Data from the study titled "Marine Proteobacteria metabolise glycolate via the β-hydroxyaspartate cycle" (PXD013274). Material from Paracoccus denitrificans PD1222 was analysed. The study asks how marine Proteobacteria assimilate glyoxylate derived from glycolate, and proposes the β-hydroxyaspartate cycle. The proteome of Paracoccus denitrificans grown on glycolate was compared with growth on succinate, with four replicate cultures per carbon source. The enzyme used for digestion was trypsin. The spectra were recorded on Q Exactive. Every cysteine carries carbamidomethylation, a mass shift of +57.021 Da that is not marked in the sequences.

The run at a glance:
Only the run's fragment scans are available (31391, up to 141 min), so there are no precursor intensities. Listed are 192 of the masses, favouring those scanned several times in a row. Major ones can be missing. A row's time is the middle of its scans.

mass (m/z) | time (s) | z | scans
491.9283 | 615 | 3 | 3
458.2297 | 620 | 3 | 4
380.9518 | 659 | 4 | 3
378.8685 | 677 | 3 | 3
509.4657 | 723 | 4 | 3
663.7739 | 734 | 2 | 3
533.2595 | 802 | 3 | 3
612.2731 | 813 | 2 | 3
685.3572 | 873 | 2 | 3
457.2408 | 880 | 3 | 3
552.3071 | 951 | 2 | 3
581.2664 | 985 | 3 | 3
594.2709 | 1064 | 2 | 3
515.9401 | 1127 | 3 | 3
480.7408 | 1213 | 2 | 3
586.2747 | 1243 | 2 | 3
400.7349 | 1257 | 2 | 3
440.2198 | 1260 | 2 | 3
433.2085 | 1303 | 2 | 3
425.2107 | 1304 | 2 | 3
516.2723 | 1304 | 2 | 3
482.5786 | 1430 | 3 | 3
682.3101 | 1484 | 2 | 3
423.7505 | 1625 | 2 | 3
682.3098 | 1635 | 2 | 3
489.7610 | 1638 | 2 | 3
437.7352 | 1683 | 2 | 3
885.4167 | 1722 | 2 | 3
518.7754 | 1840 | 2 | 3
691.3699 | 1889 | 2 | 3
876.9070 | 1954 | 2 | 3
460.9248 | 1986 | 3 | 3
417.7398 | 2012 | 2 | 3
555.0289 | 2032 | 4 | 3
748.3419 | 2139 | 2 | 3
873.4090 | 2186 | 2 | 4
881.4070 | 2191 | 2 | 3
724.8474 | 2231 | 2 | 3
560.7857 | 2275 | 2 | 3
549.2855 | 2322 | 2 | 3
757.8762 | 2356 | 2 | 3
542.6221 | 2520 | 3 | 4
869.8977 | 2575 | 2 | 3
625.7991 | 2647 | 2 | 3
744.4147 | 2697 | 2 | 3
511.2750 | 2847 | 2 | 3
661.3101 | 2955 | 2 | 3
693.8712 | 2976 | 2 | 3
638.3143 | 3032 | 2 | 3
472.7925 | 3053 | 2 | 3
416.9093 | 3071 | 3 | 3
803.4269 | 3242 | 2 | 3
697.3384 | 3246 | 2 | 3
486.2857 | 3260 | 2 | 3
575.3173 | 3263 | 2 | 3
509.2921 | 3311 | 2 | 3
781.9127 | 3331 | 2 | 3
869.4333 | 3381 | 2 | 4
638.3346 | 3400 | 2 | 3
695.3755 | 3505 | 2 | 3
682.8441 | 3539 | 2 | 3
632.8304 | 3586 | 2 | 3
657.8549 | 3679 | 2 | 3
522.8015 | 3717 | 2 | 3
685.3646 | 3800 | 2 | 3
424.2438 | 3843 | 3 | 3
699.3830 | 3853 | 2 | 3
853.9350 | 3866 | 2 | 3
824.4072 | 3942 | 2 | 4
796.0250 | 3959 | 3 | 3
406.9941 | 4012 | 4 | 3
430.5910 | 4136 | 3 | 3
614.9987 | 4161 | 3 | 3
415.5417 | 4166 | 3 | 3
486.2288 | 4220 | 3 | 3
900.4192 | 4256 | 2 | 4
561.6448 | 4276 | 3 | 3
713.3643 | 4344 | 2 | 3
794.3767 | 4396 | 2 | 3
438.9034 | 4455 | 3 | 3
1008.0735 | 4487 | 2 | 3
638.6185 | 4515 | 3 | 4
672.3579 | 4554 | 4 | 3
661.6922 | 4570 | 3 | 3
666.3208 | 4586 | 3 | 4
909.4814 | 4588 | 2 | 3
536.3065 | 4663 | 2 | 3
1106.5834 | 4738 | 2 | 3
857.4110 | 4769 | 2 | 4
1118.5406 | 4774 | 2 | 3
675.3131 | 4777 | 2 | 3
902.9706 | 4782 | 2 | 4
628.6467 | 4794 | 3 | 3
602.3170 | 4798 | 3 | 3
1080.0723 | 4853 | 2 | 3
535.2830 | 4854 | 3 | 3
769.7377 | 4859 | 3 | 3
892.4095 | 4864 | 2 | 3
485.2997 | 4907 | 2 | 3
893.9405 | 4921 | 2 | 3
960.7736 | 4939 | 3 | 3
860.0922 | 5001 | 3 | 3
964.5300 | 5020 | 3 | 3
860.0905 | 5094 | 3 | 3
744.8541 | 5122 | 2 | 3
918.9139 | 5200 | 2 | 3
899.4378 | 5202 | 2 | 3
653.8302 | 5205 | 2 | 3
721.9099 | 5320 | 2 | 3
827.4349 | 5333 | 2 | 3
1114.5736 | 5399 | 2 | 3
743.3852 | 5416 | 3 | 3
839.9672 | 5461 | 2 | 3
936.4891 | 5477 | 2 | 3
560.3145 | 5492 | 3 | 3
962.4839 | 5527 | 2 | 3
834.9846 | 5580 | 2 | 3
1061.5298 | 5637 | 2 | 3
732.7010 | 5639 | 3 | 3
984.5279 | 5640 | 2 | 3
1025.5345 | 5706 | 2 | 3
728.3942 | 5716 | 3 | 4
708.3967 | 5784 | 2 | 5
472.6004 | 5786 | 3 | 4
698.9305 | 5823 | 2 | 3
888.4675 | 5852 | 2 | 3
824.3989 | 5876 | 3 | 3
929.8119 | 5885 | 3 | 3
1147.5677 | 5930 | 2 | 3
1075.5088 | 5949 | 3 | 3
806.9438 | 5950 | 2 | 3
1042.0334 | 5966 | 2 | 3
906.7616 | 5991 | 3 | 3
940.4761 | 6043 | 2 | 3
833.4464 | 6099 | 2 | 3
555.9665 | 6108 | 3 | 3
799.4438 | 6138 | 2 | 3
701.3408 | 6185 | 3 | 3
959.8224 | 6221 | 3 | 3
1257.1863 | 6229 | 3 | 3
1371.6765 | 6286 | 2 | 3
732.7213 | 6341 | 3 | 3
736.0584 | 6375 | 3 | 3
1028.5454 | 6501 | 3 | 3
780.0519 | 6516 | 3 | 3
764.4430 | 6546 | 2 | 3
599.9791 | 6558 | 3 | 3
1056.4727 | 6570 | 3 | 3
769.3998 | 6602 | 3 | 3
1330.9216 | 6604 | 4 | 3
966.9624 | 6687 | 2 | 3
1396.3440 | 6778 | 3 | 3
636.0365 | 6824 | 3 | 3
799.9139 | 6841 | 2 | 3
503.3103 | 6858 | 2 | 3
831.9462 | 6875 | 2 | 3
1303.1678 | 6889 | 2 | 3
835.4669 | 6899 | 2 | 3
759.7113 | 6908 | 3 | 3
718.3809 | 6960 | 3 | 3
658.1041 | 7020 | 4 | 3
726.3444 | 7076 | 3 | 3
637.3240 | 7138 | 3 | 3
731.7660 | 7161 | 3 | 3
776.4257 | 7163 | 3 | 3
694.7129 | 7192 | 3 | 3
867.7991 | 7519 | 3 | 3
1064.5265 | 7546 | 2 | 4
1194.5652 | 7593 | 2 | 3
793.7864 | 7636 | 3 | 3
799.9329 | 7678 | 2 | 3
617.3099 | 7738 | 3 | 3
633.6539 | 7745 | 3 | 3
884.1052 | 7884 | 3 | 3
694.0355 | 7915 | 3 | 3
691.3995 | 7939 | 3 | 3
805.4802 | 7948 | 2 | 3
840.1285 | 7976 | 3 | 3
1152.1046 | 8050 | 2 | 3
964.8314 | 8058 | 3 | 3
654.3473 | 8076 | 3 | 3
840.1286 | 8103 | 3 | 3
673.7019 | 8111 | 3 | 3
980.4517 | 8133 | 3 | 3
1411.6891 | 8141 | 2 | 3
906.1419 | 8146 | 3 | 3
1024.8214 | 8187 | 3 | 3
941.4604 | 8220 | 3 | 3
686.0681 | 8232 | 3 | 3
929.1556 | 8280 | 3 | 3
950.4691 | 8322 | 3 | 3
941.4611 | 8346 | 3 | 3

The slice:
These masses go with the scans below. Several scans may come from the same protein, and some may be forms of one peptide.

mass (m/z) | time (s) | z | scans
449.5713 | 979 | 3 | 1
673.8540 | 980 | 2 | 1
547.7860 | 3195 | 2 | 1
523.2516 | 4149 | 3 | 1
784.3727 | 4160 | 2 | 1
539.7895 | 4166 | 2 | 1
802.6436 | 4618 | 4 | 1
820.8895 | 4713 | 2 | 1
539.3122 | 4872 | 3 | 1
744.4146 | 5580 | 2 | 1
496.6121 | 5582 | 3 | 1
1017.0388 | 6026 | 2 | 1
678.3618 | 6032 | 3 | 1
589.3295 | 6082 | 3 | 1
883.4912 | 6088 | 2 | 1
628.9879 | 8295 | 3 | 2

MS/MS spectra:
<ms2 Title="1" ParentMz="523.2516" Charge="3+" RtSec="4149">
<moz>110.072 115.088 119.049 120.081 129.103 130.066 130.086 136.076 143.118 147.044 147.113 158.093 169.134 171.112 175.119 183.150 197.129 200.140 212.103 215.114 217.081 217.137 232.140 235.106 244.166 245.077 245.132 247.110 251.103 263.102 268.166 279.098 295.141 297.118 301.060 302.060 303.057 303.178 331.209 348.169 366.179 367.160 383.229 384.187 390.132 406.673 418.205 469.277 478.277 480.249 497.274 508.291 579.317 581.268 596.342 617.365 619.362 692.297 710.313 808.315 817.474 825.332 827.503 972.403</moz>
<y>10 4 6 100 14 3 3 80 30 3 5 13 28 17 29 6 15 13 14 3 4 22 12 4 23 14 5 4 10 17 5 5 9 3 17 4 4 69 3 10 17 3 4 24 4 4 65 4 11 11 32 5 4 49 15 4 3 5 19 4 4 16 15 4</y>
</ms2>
Identified fragments:
175.119 → y1 +R
232.140 → y2 +G
303.178 → y3 +A
418.205 → y4 +D
581.268 → y5 +Y
710.313 → y6 +E
825.332 → y7 +D
972.403 → y8 +F
212.103 → b2 +NP
384.187 → b4 +TA
497.274 → b5 +I
596.342 → b6 +V
158.093 → y1-17
215.114 → y2-17
692.297 → y6-18
808.315 → y7-17
295.141 → b3-18
366.179 → b4-18
367.160 → b4-17
480.249 → b5-17
579.317 → b6-17
469.277 → a5
217.081 → int DE-28
235.106 → int FD-28
245.077 → int DE
251.103 → int YD-28
263.102 → int FD
279.098 → int YD
383.229 → int PTAI
120.081 → imm(F)
136.076 → imm(Y)
Likeliest peptide: NPTAIVFDEYDAGR (prob. 99%)
From: Cobaltochelatase subunit CobS (Pden_2189, A1B437)

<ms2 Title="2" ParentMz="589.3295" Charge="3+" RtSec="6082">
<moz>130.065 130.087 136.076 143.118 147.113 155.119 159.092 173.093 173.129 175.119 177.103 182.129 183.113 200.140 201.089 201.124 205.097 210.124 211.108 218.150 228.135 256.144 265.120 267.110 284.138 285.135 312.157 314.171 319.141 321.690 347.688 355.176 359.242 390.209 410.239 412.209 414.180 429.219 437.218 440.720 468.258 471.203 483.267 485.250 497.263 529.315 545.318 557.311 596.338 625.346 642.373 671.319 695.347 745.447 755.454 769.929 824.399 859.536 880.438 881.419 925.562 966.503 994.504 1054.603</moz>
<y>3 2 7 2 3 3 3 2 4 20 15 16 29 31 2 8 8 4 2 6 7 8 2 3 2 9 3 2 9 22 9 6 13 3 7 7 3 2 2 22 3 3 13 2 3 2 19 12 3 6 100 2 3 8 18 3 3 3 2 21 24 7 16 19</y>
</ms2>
Identified fragments:
175.119 → y1 +R
359.242 → y3 +AL
545.318 → y4 +W
642.373 → y5 +P
321.690 → y5^2
755.454 → y6 +L
925.562 → y8 +GI
1054.603 → y9 +E
596.338 → y10^2 +H
769.929 → y13^2 +TVF
228.135 → b2 +QV
625.346 → y5-17
210.124 → b2-18
211.108 → b2-17
312.157 → b3-17
410.239 → b4-18
557.311 → b5-18
695.347 → b6-17
347.688 → b6-18^2
824.399 → b7-17
412.209 → b7-18^2
880.438 → b8-18
881.419 → b8-17
440.720 → b8-18^2
994.504 → b9-17
497.263 → b9-18^2
200.140 → a2
173.129 → int VT-28
183.113 → int VT-18
201.124 → int VT
256.144 → int PW-28
267.110 → int HE
284.138 → int PW
285.135 → int FH
355.176 → int PWA
414.180 → int FHE
437.218 → int HEGI
468.258 → int LPWA
485.250 → int TVFH
159.092 → imm(W)
Likeliest peptide: QVTVFHEGILPWALR (prob. 99%)
From: Cobaltochelatase subunit CobS (Pden_2189, A1B437)

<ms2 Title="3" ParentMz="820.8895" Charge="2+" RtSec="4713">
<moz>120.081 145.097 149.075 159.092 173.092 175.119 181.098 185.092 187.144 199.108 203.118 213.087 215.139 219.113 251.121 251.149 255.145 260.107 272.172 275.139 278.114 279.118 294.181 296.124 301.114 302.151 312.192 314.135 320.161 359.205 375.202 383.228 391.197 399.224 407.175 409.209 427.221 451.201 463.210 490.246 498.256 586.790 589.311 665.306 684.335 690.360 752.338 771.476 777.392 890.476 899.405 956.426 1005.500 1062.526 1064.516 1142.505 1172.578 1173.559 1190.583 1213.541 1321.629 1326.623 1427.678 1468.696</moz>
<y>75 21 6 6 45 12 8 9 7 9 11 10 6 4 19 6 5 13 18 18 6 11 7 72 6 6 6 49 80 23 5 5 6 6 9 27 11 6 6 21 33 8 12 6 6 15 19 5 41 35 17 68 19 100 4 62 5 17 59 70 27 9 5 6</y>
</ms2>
Identified fragments:
175.119 → y1 +R
272.172 → y2 +P
359.205 → y3 +S
490.246 → y4 +M
589.311 → y5 +V
690.360 → y6 +T
777.392 → y7 +S
890.476 → y8 +L
1005.500 → y9 +D
1062.526 → y10 +G
1190.583 → y11 +Q
1321.629 → y12 +M
1468.696 → y13 +F
173.092 → b2 +TA
320.161 → b3 +F
451.201 → b4 +M
255.145 → y2-17
1172.578 → y11-18
1173.559 → y11-17
586.790 → y11-18^2
302.151 → b3-18
145.097 → a2
185.092 → int SP
219.113 → int AF
251.121 → int FM-28
260.107 → int MQ
279.118 → int FM
301.114 → int QGD
407.175 → int FMQ
120.081 → imm(F)
Likeliest peptide: TAFMQGDLSTVMSPR (prob. 99%)
From: Cobaltochelatase subunit CobS (Pden_2189, A1B437)

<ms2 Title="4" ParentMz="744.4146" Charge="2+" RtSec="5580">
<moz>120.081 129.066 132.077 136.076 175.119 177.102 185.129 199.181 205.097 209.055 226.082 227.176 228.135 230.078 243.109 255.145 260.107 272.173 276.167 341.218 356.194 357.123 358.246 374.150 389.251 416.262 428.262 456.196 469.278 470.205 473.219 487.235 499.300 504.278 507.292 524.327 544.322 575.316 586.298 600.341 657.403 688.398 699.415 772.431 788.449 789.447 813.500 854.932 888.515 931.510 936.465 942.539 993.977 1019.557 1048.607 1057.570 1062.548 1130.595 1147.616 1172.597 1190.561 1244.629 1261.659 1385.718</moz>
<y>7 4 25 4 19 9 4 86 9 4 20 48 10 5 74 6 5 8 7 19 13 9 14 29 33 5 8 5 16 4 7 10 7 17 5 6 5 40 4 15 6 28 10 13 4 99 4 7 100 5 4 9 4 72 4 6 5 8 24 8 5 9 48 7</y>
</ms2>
Identified fragments:
175.119 → y1 +R
276.167 → y2 +T
389.251 → y3 +L
504.278 → y4 +D
575.316 → y5 +A
688.398 → y6 +L
789.447 → y7 +T
888.515 → y8 +V
1019.557 → y9 +M
1147.616 → y10 +Q
1261.659 → y11 +N
227.176 → b2 +II
341.218 → b3 +N
469.278 → b4 +Q
1130.595 → y10-17
1244.629 → y11-17
199.181 → a2
185.129 → int LA
228.135 → int IN
243.109 → int NQ
260.107 → int QM
356.194 → int INQ
374.150 → int NQM
473.219 → int NQMV
487.235 → int INQM
Likeliest peptide: IINQMVTLADLTR (prob. 99%)
From: Cobaltochelatase subunit CobS (Pden_2189, A1B437)

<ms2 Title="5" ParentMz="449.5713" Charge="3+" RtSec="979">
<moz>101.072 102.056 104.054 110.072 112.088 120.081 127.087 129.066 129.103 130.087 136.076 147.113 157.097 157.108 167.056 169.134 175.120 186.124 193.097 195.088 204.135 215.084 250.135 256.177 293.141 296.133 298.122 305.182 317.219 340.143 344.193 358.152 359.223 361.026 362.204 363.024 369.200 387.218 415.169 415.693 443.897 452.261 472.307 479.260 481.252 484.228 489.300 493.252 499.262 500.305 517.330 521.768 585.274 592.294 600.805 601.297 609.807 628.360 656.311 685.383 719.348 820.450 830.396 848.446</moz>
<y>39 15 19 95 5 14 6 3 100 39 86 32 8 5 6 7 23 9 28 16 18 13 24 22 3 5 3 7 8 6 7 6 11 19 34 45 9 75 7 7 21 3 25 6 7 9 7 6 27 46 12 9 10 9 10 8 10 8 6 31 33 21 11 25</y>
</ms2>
Identified fragments:
147.113 → y1 +K
204.135 → y2 +G
305.182 → y3 +T
362.204 → y4 +G
499.262 → y5 +H
250.135 → y5^2
719.348 → y7 +GY
256.177 → b2 +RV
387.218 → b3 +M
500.305 → b4 +I
628.360 → b5 +Q
685.383 → b6 +G
848.446 → b7 +Y
493.252 → b8^2 +H
521.768 → b9^2 +G
600.805 → b11^2 +TG
129.103 → y1-18
130.087 → y1-17
186.124 → y2-18
344.193 → y4-18
481.252 → y5-18
415.693 → y8-17^2
592.294 → b11-17^2
359.223 → a3
472.307 → a4
820.450 → a7
443.897 → prec-17^3
195.088 → int HG
296.133 → int HGT
358.152 → int GYH
101.072 → imm(Q)
104.054 → imm(M)
110.072 → imm(H)
112.088 → imm(R-17)
136.076 → imm(Y)
Likeliest peptide: RVMIQGYHGTGK (prob. 99%)
From: Cobaltochelatase subunit CobS (Pden_2189, A1B437)

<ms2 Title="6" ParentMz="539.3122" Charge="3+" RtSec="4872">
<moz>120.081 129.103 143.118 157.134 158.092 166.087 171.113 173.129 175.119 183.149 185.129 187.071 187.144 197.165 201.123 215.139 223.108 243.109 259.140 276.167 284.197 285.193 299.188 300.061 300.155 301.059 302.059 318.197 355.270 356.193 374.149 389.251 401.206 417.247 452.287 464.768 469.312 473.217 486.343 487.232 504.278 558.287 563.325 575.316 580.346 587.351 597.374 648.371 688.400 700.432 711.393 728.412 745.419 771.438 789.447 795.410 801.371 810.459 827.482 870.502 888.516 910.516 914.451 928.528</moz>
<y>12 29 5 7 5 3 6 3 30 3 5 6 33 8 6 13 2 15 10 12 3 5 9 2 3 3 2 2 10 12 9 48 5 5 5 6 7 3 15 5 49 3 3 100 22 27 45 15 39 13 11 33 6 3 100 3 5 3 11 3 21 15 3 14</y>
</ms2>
Relative to scan 4, this peptide measures about 128.10 Da heavier. Recurring here: scan 4's y1, y2, y3, y4, y5, y6, y7 and y8. Moved by the same mass: that scan's b2 to 355.270 (b3 here), b3 to 469.312 (b4 here), b4 to 597.374 (b5 here).
Identified fragments:
175.119 → y1 +R
276.167 → y2 +T
389.251 → y3 +L
504.278 → y4 +D
575.316 → y5 +A
688.400 → y6 +L
789.447 → y7 +T
888.516 → y8 +V
355.270 → b3 +KII
469.312 → b4 +N
597.374 → b5 +Q
299.188 → b5^2
728.412 → b6 +M
827.482 → b7 +V
928.528 → b8 +T
464.768 → b8^2
158.092 → y1-17
259.140 → y2-17
558.287 → y5-17
771.438 → y7-18
870.502 → y8-18
452.287 → b4-17
580.346 → b5-17
711.393 → b6-17
356.193 → b6-17^2
810.459 → b7-17
910.516 → b8-18
157.134 → int LA-28
173.129 → int VT-28
185.129 → int LA
187.071 → int AD
187.144 → int TL-28
201.123 → int VT
215.139 → int TL
243.109 → int NQ
300.155 → int LAD
374.149 → int NQM
401.206 → int TLAD
473.217 → int NQMV
487.232 → int INQM
Likeliest peptide: KIINQMVTLADLTR (prob. 99%)
From: Cobaltochelatase subunit CobS (Pden_2189, A1B437)

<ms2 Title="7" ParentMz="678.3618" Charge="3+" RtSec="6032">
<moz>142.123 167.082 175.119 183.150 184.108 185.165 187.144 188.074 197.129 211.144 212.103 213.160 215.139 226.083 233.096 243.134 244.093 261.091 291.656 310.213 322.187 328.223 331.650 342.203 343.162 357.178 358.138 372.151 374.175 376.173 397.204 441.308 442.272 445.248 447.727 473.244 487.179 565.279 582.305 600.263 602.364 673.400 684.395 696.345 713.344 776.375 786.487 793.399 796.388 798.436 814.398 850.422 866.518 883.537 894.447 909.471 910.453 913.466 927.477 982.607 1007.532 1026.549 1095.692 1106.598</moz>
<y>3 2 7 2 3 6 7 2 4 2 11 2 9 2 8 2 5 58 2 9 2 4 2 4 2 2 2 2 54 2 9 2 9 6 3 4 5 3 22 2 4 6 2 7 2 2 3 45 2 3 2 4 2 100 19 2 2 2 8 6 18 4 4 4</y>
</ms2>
Identified fragments:
175.119 → y1 +R
322.187 → y2 +F
582.305 → y4 +PY
291.656 → y4^2
696.345 → y5 +N
793.399 → y6 +P
397.204 → y6^2
894.447 → y7 +T
447.727 → y7^2
1007.532 → y8 +I
1106.598 → y9 +V
215.139 → b2 +LT
328.223 → b3 +L
441.308 → b4 +L
684.395 → b6 +DQ
798.436 → b7 +N
927.477 → b8 +E
1026.549 → b9 +V
565.279 → y4-17
776.375 → y6-17
197.129 → b2-18
310.213 → b3-18
909.471 → b8-18
910.453 → b8-17
187.144 → a2
342.203 → int LLD
343.162 → int NEV
357.178 → int LDQ
358.138 → int DQN
372.151 → int QNE
487.179 → int DQNE
Likeliest peptide: LTLLDQNEVITPNPYFR (prob. 99%)
From: Cobaltochelatase subunit CobS (Pden_2189, A1B437)

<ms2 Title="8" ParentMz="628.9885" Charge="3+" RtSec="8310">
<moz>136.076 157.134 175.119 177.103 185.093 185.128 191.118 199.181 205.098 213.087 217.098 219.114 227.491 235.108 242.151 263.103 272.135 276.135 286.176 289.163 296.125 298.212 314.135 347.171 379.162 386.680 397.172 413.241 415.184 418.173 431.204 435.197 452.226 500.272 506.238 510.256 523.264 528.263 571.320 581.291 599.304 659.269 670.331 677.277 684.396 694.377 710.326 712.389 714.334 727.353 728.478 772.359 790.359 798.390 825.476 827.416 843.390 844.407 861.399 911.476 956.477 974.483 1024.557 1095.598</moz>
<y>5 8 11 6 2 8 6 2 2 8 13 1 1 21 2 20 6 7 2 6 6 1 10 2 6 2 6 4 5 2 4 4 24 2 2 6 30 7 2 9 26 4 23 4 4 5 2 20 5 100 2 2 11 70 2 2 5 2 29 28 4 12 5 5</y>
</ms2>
Identified fragments:
175.119 → y1 +R
289.163 → y2 +N
452.226 → y3 +Y
523.264 → y4 +A
670.331 → y5 +F
727.353 → y6 +G
798.390 → y7 +A
911.476 → y8 +L
1024.557 → y9 +I
1095.598 → y10 +A
263.103 → b2 +FD
677.277 → b6
790.359 → b7 +L
861.399 → b8 +A
974.483 → b9 +I
272.135 → y2-17
435.197 → y3-17
506.238 → y4-17
710.326 → y6-17
659.269 → b6-18
772.359 → b7-18
843.390 → b8-18
956.477 → b9-18
235.108 → a2
157.134 → int LA-28
177.103 → int GF-28
185.093 → int DP-28
185.128 → int LA
191.118 → int FA-28
205.098 → int GF
213.087 → int DP
219.114 → int FA
242.151 → int LAG
276.135 → int AGF
286.176 → int TLA
296.125 → int PDT-18
298.212 → int LAI
314.135 → int PDT
347.171 → int AGFA
415.184 → int PDTT
528.263 → int PDTTL
599.304 → int PDTTLA
136.076 → imm(Y)
Likeliest peptide: FDPDTTLAILAGFAYNR (prob. 99%)
From: Cobaltochelatase subunit CobS (Pden_2189, A1B437)

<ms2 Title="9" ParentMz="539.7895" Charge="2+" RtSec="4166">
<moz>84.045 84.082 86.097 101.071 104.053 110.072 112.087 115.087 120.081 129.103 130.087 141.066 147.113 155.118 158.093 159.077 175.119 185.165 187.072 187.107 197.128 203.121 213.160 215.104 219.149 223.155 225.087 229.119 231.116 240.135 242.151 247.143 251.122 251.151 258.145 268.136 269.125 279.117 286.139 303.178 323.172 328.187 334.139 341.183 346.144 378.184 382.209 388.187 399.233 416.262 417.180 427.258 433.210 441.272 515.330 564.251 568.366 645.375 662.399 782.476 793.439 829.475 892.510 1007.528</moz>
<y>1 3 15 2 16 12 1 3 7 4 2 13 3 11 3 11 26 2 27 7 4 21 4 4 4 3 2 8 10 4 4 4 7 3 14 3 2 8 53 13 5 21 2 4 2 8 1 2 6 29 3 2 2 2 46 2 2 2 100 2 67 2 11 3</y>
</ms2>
Identified fragments:
175.119 → y1 +R
303.178 → y2 +Q
416.262 → y3 +I
515.330 → y4 +V
662.399 → y5 +F
793.439 → y6 +M
892.510 → y7 +V
1007.528 → y8 +D
187.072 → b2 +AD
286.139 → b3 +V
417.180 → b4 +M
564.251 → b5 +F
158.093 → y1-17
399.233 → y3-17
645.375 → y5-17
159.077 → a2
258.145 → a3
185.165 → int VI-28
187.107 → int DV-28
203.121 → int VM-28
213.160 → int VI
215.104 → int DV
219.149 → int FV-28
231.116 → int VM
242.151 → int IQ
247.143 → int FV
251.122 → int MF-28
279.117 → int MF
346.144 → int DVM
378.184 → int VMF
84.045 → imm(Q-17)
86.097 → imm(L/I)
101.071 → imm(Q)
104.053 → imm(M)
112.087 → imm(R-17)
120.081 → imm(F)
Likeliest peptide: ADVMFVIQR (prob. 99%)
From: Cobaltochelatase subunit CobS (Pden_2189, A1B437)

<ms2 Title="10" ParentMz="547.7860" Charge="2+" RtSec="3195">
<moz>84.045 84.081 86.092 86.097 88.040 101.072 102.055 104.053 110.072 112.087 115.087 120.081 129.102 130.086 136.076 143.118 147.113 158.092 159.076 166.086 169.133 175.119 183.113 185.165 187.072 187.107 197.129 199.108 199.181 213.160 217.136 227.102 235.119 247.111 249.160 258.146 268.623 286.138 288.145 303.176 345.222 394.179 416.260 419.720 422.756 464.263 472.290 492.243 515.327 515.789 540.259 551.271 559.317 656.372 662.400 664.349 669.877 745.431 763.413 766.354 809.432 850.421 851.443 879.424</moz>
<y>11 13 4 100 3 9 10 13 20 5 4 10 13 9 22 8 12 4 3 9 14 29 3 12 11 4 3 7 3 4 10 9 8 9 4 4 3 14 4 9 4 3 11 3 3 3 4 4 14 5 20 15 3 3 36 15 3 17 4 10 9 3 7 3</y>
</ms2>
Relative to scan 9, the neutral mass is about 15.99 Da heavier. Shared peaks include scan 9's b2, b3, y1, y2, y3, y4 and y5. Moved by the same mass: scan 9's y6 to 809.432.
Identified fragments:
175.119 → y1 +R
303.176 → y2 +Q
416.260 → y3 +I
515.327 → y4 +V
662.400 → y5 +F
809.432 → y6 +M(ox)
187.072 → b2 +AD
286.138 → b3 +V
158.092 → y1-17
745.431 → y6-64
159.076 → a2
258.146 → a3
515.789 → prec-64^2
185.165 → int VI-28
213.160 → int VI
247.111 → int VM(ox)
394.179 → int VM(ox)F
84.045 → imm(Q-17)
86.097 → imm(L/I)
88.040 → imm(D)
101.072 → imm(Q)
104.053 → imm(M)
112.087 → imm(R-17)
120.081 → imm(F)
Likeliest peptide: ADVM(ox)FVIQR (prob. 99%)
From: Cobaltochelatase subunit CobS (Pden_2189, A1B437)
Probably co-isolated: HPAAYPELVITSSEK (3+), giving y1 147.113, b2 235.119, b5 540.259, y6 664.349, y7 763.413, b7 766.354

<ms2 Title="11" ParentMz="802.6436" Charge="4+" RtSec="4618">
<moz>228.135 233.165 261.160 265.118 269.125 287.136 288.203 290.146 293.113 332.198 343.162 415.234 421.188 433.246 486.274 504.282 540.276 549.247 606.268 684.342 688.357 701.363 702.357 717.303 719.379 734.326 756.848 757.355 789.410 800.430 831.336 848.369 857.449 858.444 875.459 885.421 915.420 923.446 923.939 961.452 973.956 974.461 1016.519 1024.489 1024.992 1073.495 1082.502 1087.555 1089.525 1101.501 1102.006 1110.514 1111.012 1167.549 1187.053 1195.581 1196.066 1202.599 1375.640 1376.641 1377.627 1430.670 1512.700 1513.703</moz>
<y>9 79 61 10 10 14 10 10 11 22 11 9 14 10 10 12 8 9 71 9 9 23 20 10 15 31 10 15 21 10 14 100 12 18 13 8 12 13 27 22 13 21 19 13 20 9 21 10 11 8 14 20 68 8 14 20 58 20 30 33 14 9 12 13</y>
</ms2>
Identified fragments:
290.146 → y2 +DR
421.188 → y3 +M
549.247 → y4 +Q
606.268 → y5 +G
734.326 → y6 +Q
848.369 → y7 +N
961.452 → y8 +I
1089.525 → y9 +Q
1375.640 → y12 +GTQ
1512.700 → y13 +H
756.848 → y13^2
923.446 → y16^2 +GLY
973.956 → y17^2 +T
1024.489 → y18^2 +T
1110.514 → y20^2 +GD
261.160 → b2 +LF
332.198 → b3 +A
433.246 → b4 +T
504.282 → b5 +A
719.379 → b7 +NT
875.459 → b9 +VG
717.303 → y6-17
831.336 → y7-17
1073.495 → y19-17^2
1101.501 → y20-18^2
1102.006 → y20-17^2
1187.053 → y22-17^2
415.234 → b4-18
486.274 → b5-18
701.363 → b7-18
800.430 → b8-18
857.449 → b9-18
858.444 → b9-17
233.165 → a2
228.135 → int IN
269.125 → int TAN-18
287.136 → int TAN
343.162 → int GLGD
757.355 → y13^2 M+1
923.939 → y16^2 M+1
974.461 → y17^2 M+1
1024.992 → y18^2 M+1
1376.641 → y12 M+1
1513.703 → y13 M+1
Likeliest peptide: LFATANTVGLGDTTGLYHGTQQINQGQMDR (prob. 99%)
From: Cobaltochelatase subunit CobS (Pden_2189, A1B437)

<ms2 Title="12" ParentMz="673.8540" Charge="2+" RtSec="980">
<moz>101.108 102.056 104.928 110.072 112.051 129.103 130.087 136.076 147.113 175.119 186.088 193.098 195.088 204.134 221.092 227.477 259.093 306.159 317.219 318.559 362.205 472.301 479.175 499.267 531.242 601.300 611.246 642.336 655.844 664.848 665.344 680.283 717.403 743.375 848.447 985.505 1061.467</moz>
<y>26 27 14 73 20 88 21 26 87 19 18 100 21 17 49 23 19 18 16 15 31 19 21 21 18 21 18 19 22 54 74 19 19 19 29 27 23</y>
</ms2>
The same neutral mass as scan 5, at another charge and at about the same time. Shared peaks include that scan's b7, y1, y2, y4 and y5.
Identified fragments:
147.113 → y1 +K
204.134 → y2 +G
362.205 → y4 +GT
499.267 → y5 +H
848.447 → b7
985.505 → b8 +H
129.103 → y1-18
130.087 → y1-17
664.848 → prec-18^2
665.344 → prec-17^2
186.088 → int QG
193.098 → int GY-28
195.088 → int HG
221.092 → int GY
101.108 → imm(K)
110.072 → imm(H)
136.076 → imm(Y)
Likeliest peptide: RVMIQGYHGTGK (prob. 90%)
From: Cobaltochelatase subunit CobS (Pden_2189, A1B437)

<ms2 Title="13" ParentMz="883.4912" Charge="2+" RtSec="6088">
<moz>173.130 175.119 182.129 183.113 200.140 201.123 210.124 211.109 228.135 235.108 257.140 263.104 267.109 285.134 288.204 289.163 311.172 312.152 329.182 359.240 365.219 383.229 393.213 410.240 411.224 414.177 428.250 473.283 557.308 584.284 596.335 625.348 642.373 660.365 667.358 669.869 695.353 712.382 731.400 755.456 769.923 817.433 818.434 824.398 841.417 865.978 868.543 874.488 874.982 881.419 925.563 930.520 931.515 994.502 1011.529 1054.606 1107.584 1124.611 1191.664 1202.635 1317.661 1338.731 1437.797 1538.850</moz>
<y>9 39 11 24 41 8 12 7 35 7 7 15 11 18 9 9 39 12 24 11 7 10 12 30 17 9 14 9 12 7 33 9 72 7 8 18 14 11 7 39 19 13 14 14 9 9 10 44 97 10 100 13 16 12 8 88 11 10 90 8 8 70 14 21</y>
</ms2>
Same neutral mass as scan 2, at another charge and at about the same time. Recurring here: that scan's y1, y3, y5, y6, y8, y9, y10^2 and y13^2.
Identified fragments:
175.119 → y1 +R
288.204 → y2 +L
359.240 → y3 +A
642.373 → y5 +PW
755.456 → y6 +L
868.543 → y7 +I
925.563 → y8 +G
1054.606 → y9 +E
1191.664 → y10 +H
596.335 → y10^2
1338.731 → y11 +F
669.869 → y11^2
1437.797 → y12 +V
1538.850 → y13 +T
769.923 → y13^2
228.135 → b2 +QV
329.182 → b3 +T
428.250 → b4 +V
712.382 → b6 +FH
841.417 → b7 +E
1011.529 → b9 +GI
1124.611 → b10 +L
625.348 → y5-17
210.124 → b2-18
211.109 → b2-17
311.172 → b3-18
312.152 → b3-17
410.240 → b4-18
411.224 → b4-17
557.308 → b5-18
695.353 → b6-17
824.398 → b7-17
881.419 → b8-17
994.502 → b9-17
1107.584 → b10-17
200.140 → a2
874.488 → prec-18^2
874.982 → prec-17^2
173.130 → int VT-28
183.113 → int VT-18
201.123 → int VT
257.140 → int FH-28
267.109 → int HE
285.134 → int FH
414.177 → int FHE
Likeliest peptide: QVTVFHEGILPWALR (prob. 99%)
From: Cobaltochelatase subunit CobS (Pden_2189, A1B437)
Probably co-isolated: FDADDGDVLSAWALGGR (2+), giving b2 263.104, y3 289.163, y5 473.283, y8 817.433, y9 930.520

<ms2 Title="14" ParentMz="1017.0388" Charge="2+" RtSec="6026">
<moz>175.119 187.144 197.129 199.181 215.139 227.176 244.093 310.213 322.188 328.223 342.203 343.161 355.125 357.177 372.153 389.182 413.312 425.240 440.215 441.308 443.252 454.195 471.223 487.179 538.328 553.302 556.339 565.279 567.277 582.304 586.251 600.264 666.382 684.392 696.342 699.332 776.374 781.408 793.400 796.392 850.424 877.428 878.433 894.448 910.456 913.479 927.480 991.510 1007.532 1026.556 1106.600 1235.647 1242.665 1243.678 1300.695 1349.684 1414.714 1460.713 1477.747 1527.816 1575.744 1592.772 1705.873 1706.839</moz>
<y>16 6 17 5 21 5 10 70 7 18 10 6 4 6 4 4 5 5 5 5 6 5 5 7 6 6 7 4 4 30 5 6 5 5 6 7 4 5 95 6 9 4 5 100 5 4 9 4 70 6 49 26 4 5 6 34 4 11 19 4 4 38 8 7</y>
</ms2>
Same neutral mass as scan 7, in a different charge state and at about the same time. Shared peaks include that scan's y1, y2, y4, y5, y6, y7, y8 and y9.
Identified fragments:
175.119 → y1 +R
322.188 → y2 +F
582.304 → y4 +PY
696.342 → y5 +N
793.400 → y6 +P
894.448 → y7 +T
1007.532 → y8 +I
1106.600 → y9 +V
1235.647 → y10 +E
1349.684 → y11 +N
1477.747 → y12 +Q
1592.772 → y13 +D
215.139 → b2 +LT
328.223 → b3 +L
441.308 → b4 +L
556.339 → b5 +D
684.392 → b6 +Q
927.480 → b8 +NE
1026.556 → b9 +V
565.279 → y4-17
776.374 → y6-17
877.428 → y7-17
1460.713 → y12-17
1575.744 → y13-17
197.129 → b2-18
310.213 → b3-18
538.328 → b5-18
666.382 → b6-18
781.408 → b7-17
910.456 → b8-17
187.144 → a2
413.312 → a4
199.181 → int LL-28
227.176 → int LL
244.093 → int DQ
342.203 → int LLD
343.161 → int NEV
357.177 → int LDQ
372.153 → int QNE
443.252 → int TLLD
471.223 → int LDQN
487.179 → int DQNE
Likeliest peptide: LTLLDQNEVITPNPYFR (prob. 99%)
From: Cobaltochelatase subunit CobS (Pden_2189, A1B437)

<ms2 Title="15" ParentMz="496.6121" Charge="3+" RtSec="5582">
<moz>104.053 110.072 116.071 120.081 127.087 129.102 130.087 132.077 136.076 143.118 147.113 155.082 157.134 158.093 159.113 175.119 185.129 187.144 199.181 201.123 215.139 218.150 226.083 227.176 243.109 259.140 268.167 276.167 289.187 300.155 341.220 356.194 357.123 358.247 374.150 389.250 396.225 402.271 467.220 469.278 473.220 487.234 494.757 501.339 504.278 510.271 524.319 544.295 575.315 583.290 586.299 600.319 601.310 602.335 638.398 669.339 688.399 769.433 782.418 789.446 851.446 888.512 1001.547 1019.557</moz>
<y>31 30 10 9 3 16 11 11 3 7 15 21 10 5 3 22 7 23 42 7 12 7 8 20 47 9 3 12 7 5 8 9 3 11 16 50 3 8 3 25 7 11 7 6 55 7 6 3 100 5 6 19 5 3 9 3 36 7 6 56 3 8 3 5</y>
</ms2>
Same neutral mass as scan 4, in a different charge state and at about the same time. The peaks in common include scan 4's y2, y3, y4, y5, y6, y7, y8 and y9.
Identified fragments:
175.119 → y1 +R
276.167 → y2 +T
389.250 → y3 +L
504.278 → y4 +D
575.315 → y5 +A
688.399 → y6 +L
789.446 → y7 +T
888.512 → y8 +V
1019.557 → y9 +M
227.176 → b2 +II
341.220 → b3 +N
469.278 → b4 +Q
600.319 → b5 +M
158.093 → y1-17
259.140 → y2-17
1001.547 → y9-18
583.290 → b5-17
782.418 → b7-18
199.181 → a2
157.134 → int LA-28
185.129 → int LA
187.144 → int TL-28
201.123 → int VT
215.139 → int TL
243.109 → int NQ
300.155 → int LAD
356.194 → int INQ
374.150 → int NQM
473.220 → int NQMV
487.234 → int INQM
104.053 → imm(M)
Likeliest peptide: IINQMVTLADLTR (prob. 99%)
From: Cobaltochelatase subunit CobS (Pden_2189, A1B437)

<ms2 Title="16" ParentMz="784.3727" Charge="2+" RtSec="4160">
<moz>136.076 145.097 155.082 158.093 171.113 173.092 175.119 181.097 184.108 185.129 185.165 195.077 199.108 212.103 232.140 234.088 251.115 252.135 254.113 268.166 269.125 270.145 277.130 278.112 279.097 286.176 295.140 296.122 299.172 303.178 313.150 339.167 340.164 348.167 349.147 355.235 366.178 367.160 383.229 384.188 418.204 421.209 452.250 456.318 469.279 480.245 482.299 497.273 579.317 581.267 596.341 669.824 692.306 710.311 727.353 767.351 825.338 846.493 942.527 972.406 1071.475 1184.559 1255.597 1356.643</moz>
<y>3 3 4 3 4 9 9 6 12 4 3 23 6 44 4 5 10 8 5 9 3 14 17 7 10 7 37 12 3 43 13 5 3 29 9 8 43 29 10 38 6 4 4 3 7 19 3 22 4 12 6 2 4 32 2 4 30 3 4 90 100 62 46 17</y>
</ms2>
The same neutral mass as scan 1, in a different charge state and at about the same time. Shared peaks include scan 1's y1, y2, y3, y4, y5, y6, y7 and y8.
Identified fragments:
175.119 → y1 +R
232.140 → y2 +G
303.178 → y3 +A
418.204 → y4 +D
581.267 → y5 +Y
710.311 → y6 +E
825.338 → y7 +D
972.406 → y8 +F
1071.475 → y9 +V
1184.559 → y10 +I
1255.597 → y11 +A
1356.643 → y12 +T
727.353 → y13^2 +P
212.103 → b2 +NP
313.150 → b3 +T
384.188 → b4 +A
497.273 → b5 +I
596.341 → b6 +V
158.093 → y1-17
692.306 → y6-18
669.824 → y12-18^2
195.077 → b2-17
295.140 → b3-18
296.122 → b3-17
366.178 → b4-18
367.160 → b4-17
480.245 → b5-17
579.317 → b6-17
184.108 → a2
469.279 → a5
145.097 → int TA-28
155.082 → int TA-18
171.113 → int PT-28
173.092 → int TA
181.097 → int PT-18
185.129 → int AI
199.108 → int PT
252.135 → int PTA-18
268.166 → int TAI-18
270.145 → int PTA
279.097 → int YD
286.176 → int TAI
383.229 → int PTAI
482.299 → int PTAIV
136.076 → imm(Y)
Likeliest peptide: NPTAIVFDEYDAGR (prob. 99%)
From: Cobaltochelatase subunit CobS (Pden_2189, A1B437)

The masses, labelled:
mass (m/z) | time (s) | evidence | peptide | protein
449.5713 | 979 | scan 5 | RVMIQGYHGTGK | Cobaltochelatase subunit CobS (A1B437)
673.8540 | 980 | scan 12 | RVMIQGYHGTGK | Cobaltochelatase subunit CobS (A1B437)
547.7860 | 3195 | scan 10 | ADVM(ox)FVIQR | Cobaltochelatase subunit CobS (A1B437)
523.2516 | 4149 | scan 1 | NPTAIVFDEYDAGR | Cobaltochelatase subunit CobS (A1B437)
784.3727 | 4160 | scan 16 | NPTAIVFDEYDAGR | Cobaltochelatase subunit CobS (A1B437)
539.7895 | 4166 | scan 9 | ADVMFVIQR | Cobaltochelatase subunit CobS (A1B437)
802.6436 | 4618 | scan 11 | LFATANTVGLGDTTGLYHGTQQINQGQMDR | Cobaltochelatase subunit CobS (A1B437)
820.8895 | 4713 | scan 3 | TAFMQGDLSTVMSPR | Cobaltochelatase subunit CobS (A1B437)
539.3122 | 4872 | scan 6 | KIINQMVTLADLTR | Cobaltochelatase subunit CobS (A1B437)
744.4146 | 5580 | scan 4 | IINQMVTLADLTR | Cobaltochelatase subunit CobS (A1B437)
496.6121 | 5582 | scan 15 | IINQMVTLADLTR | Cobaltochelatase subunit CobS (A1B437)
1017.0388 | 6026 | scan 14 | LTLLDQNEVITPNPYFR | Cobaltochelatase subunit CobS (A1B437)
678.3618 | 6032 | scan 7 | LTLLDQNEVITPNPYFR | Cobaltochelatase subunit CobS (A1B437)
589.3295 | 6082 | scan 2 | QVTVFHEGILPWALR | Cobaltochelatase subunit CobS (A1B437)
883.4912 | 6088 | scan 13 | QVTVFHEGILPWALR | Cobaltochelatase subunit CobS (A1B437)
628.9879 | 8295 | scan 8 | FDPDTTLAILAGFAYNR | Cobaltochelatase subunit CobS (A1B437)

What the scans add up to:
- Scans 1, 2, 3, 4, 5, 6, 7, 8, 9, 10, 11, 12, 13, 14, 15 and 16: 10 peptides of Cobaltochelatase subunit CobS (Pden_2189, A1B437). These scans cover residues 45-73, 115-152, 160-206 and 239-267 of its 324 residues.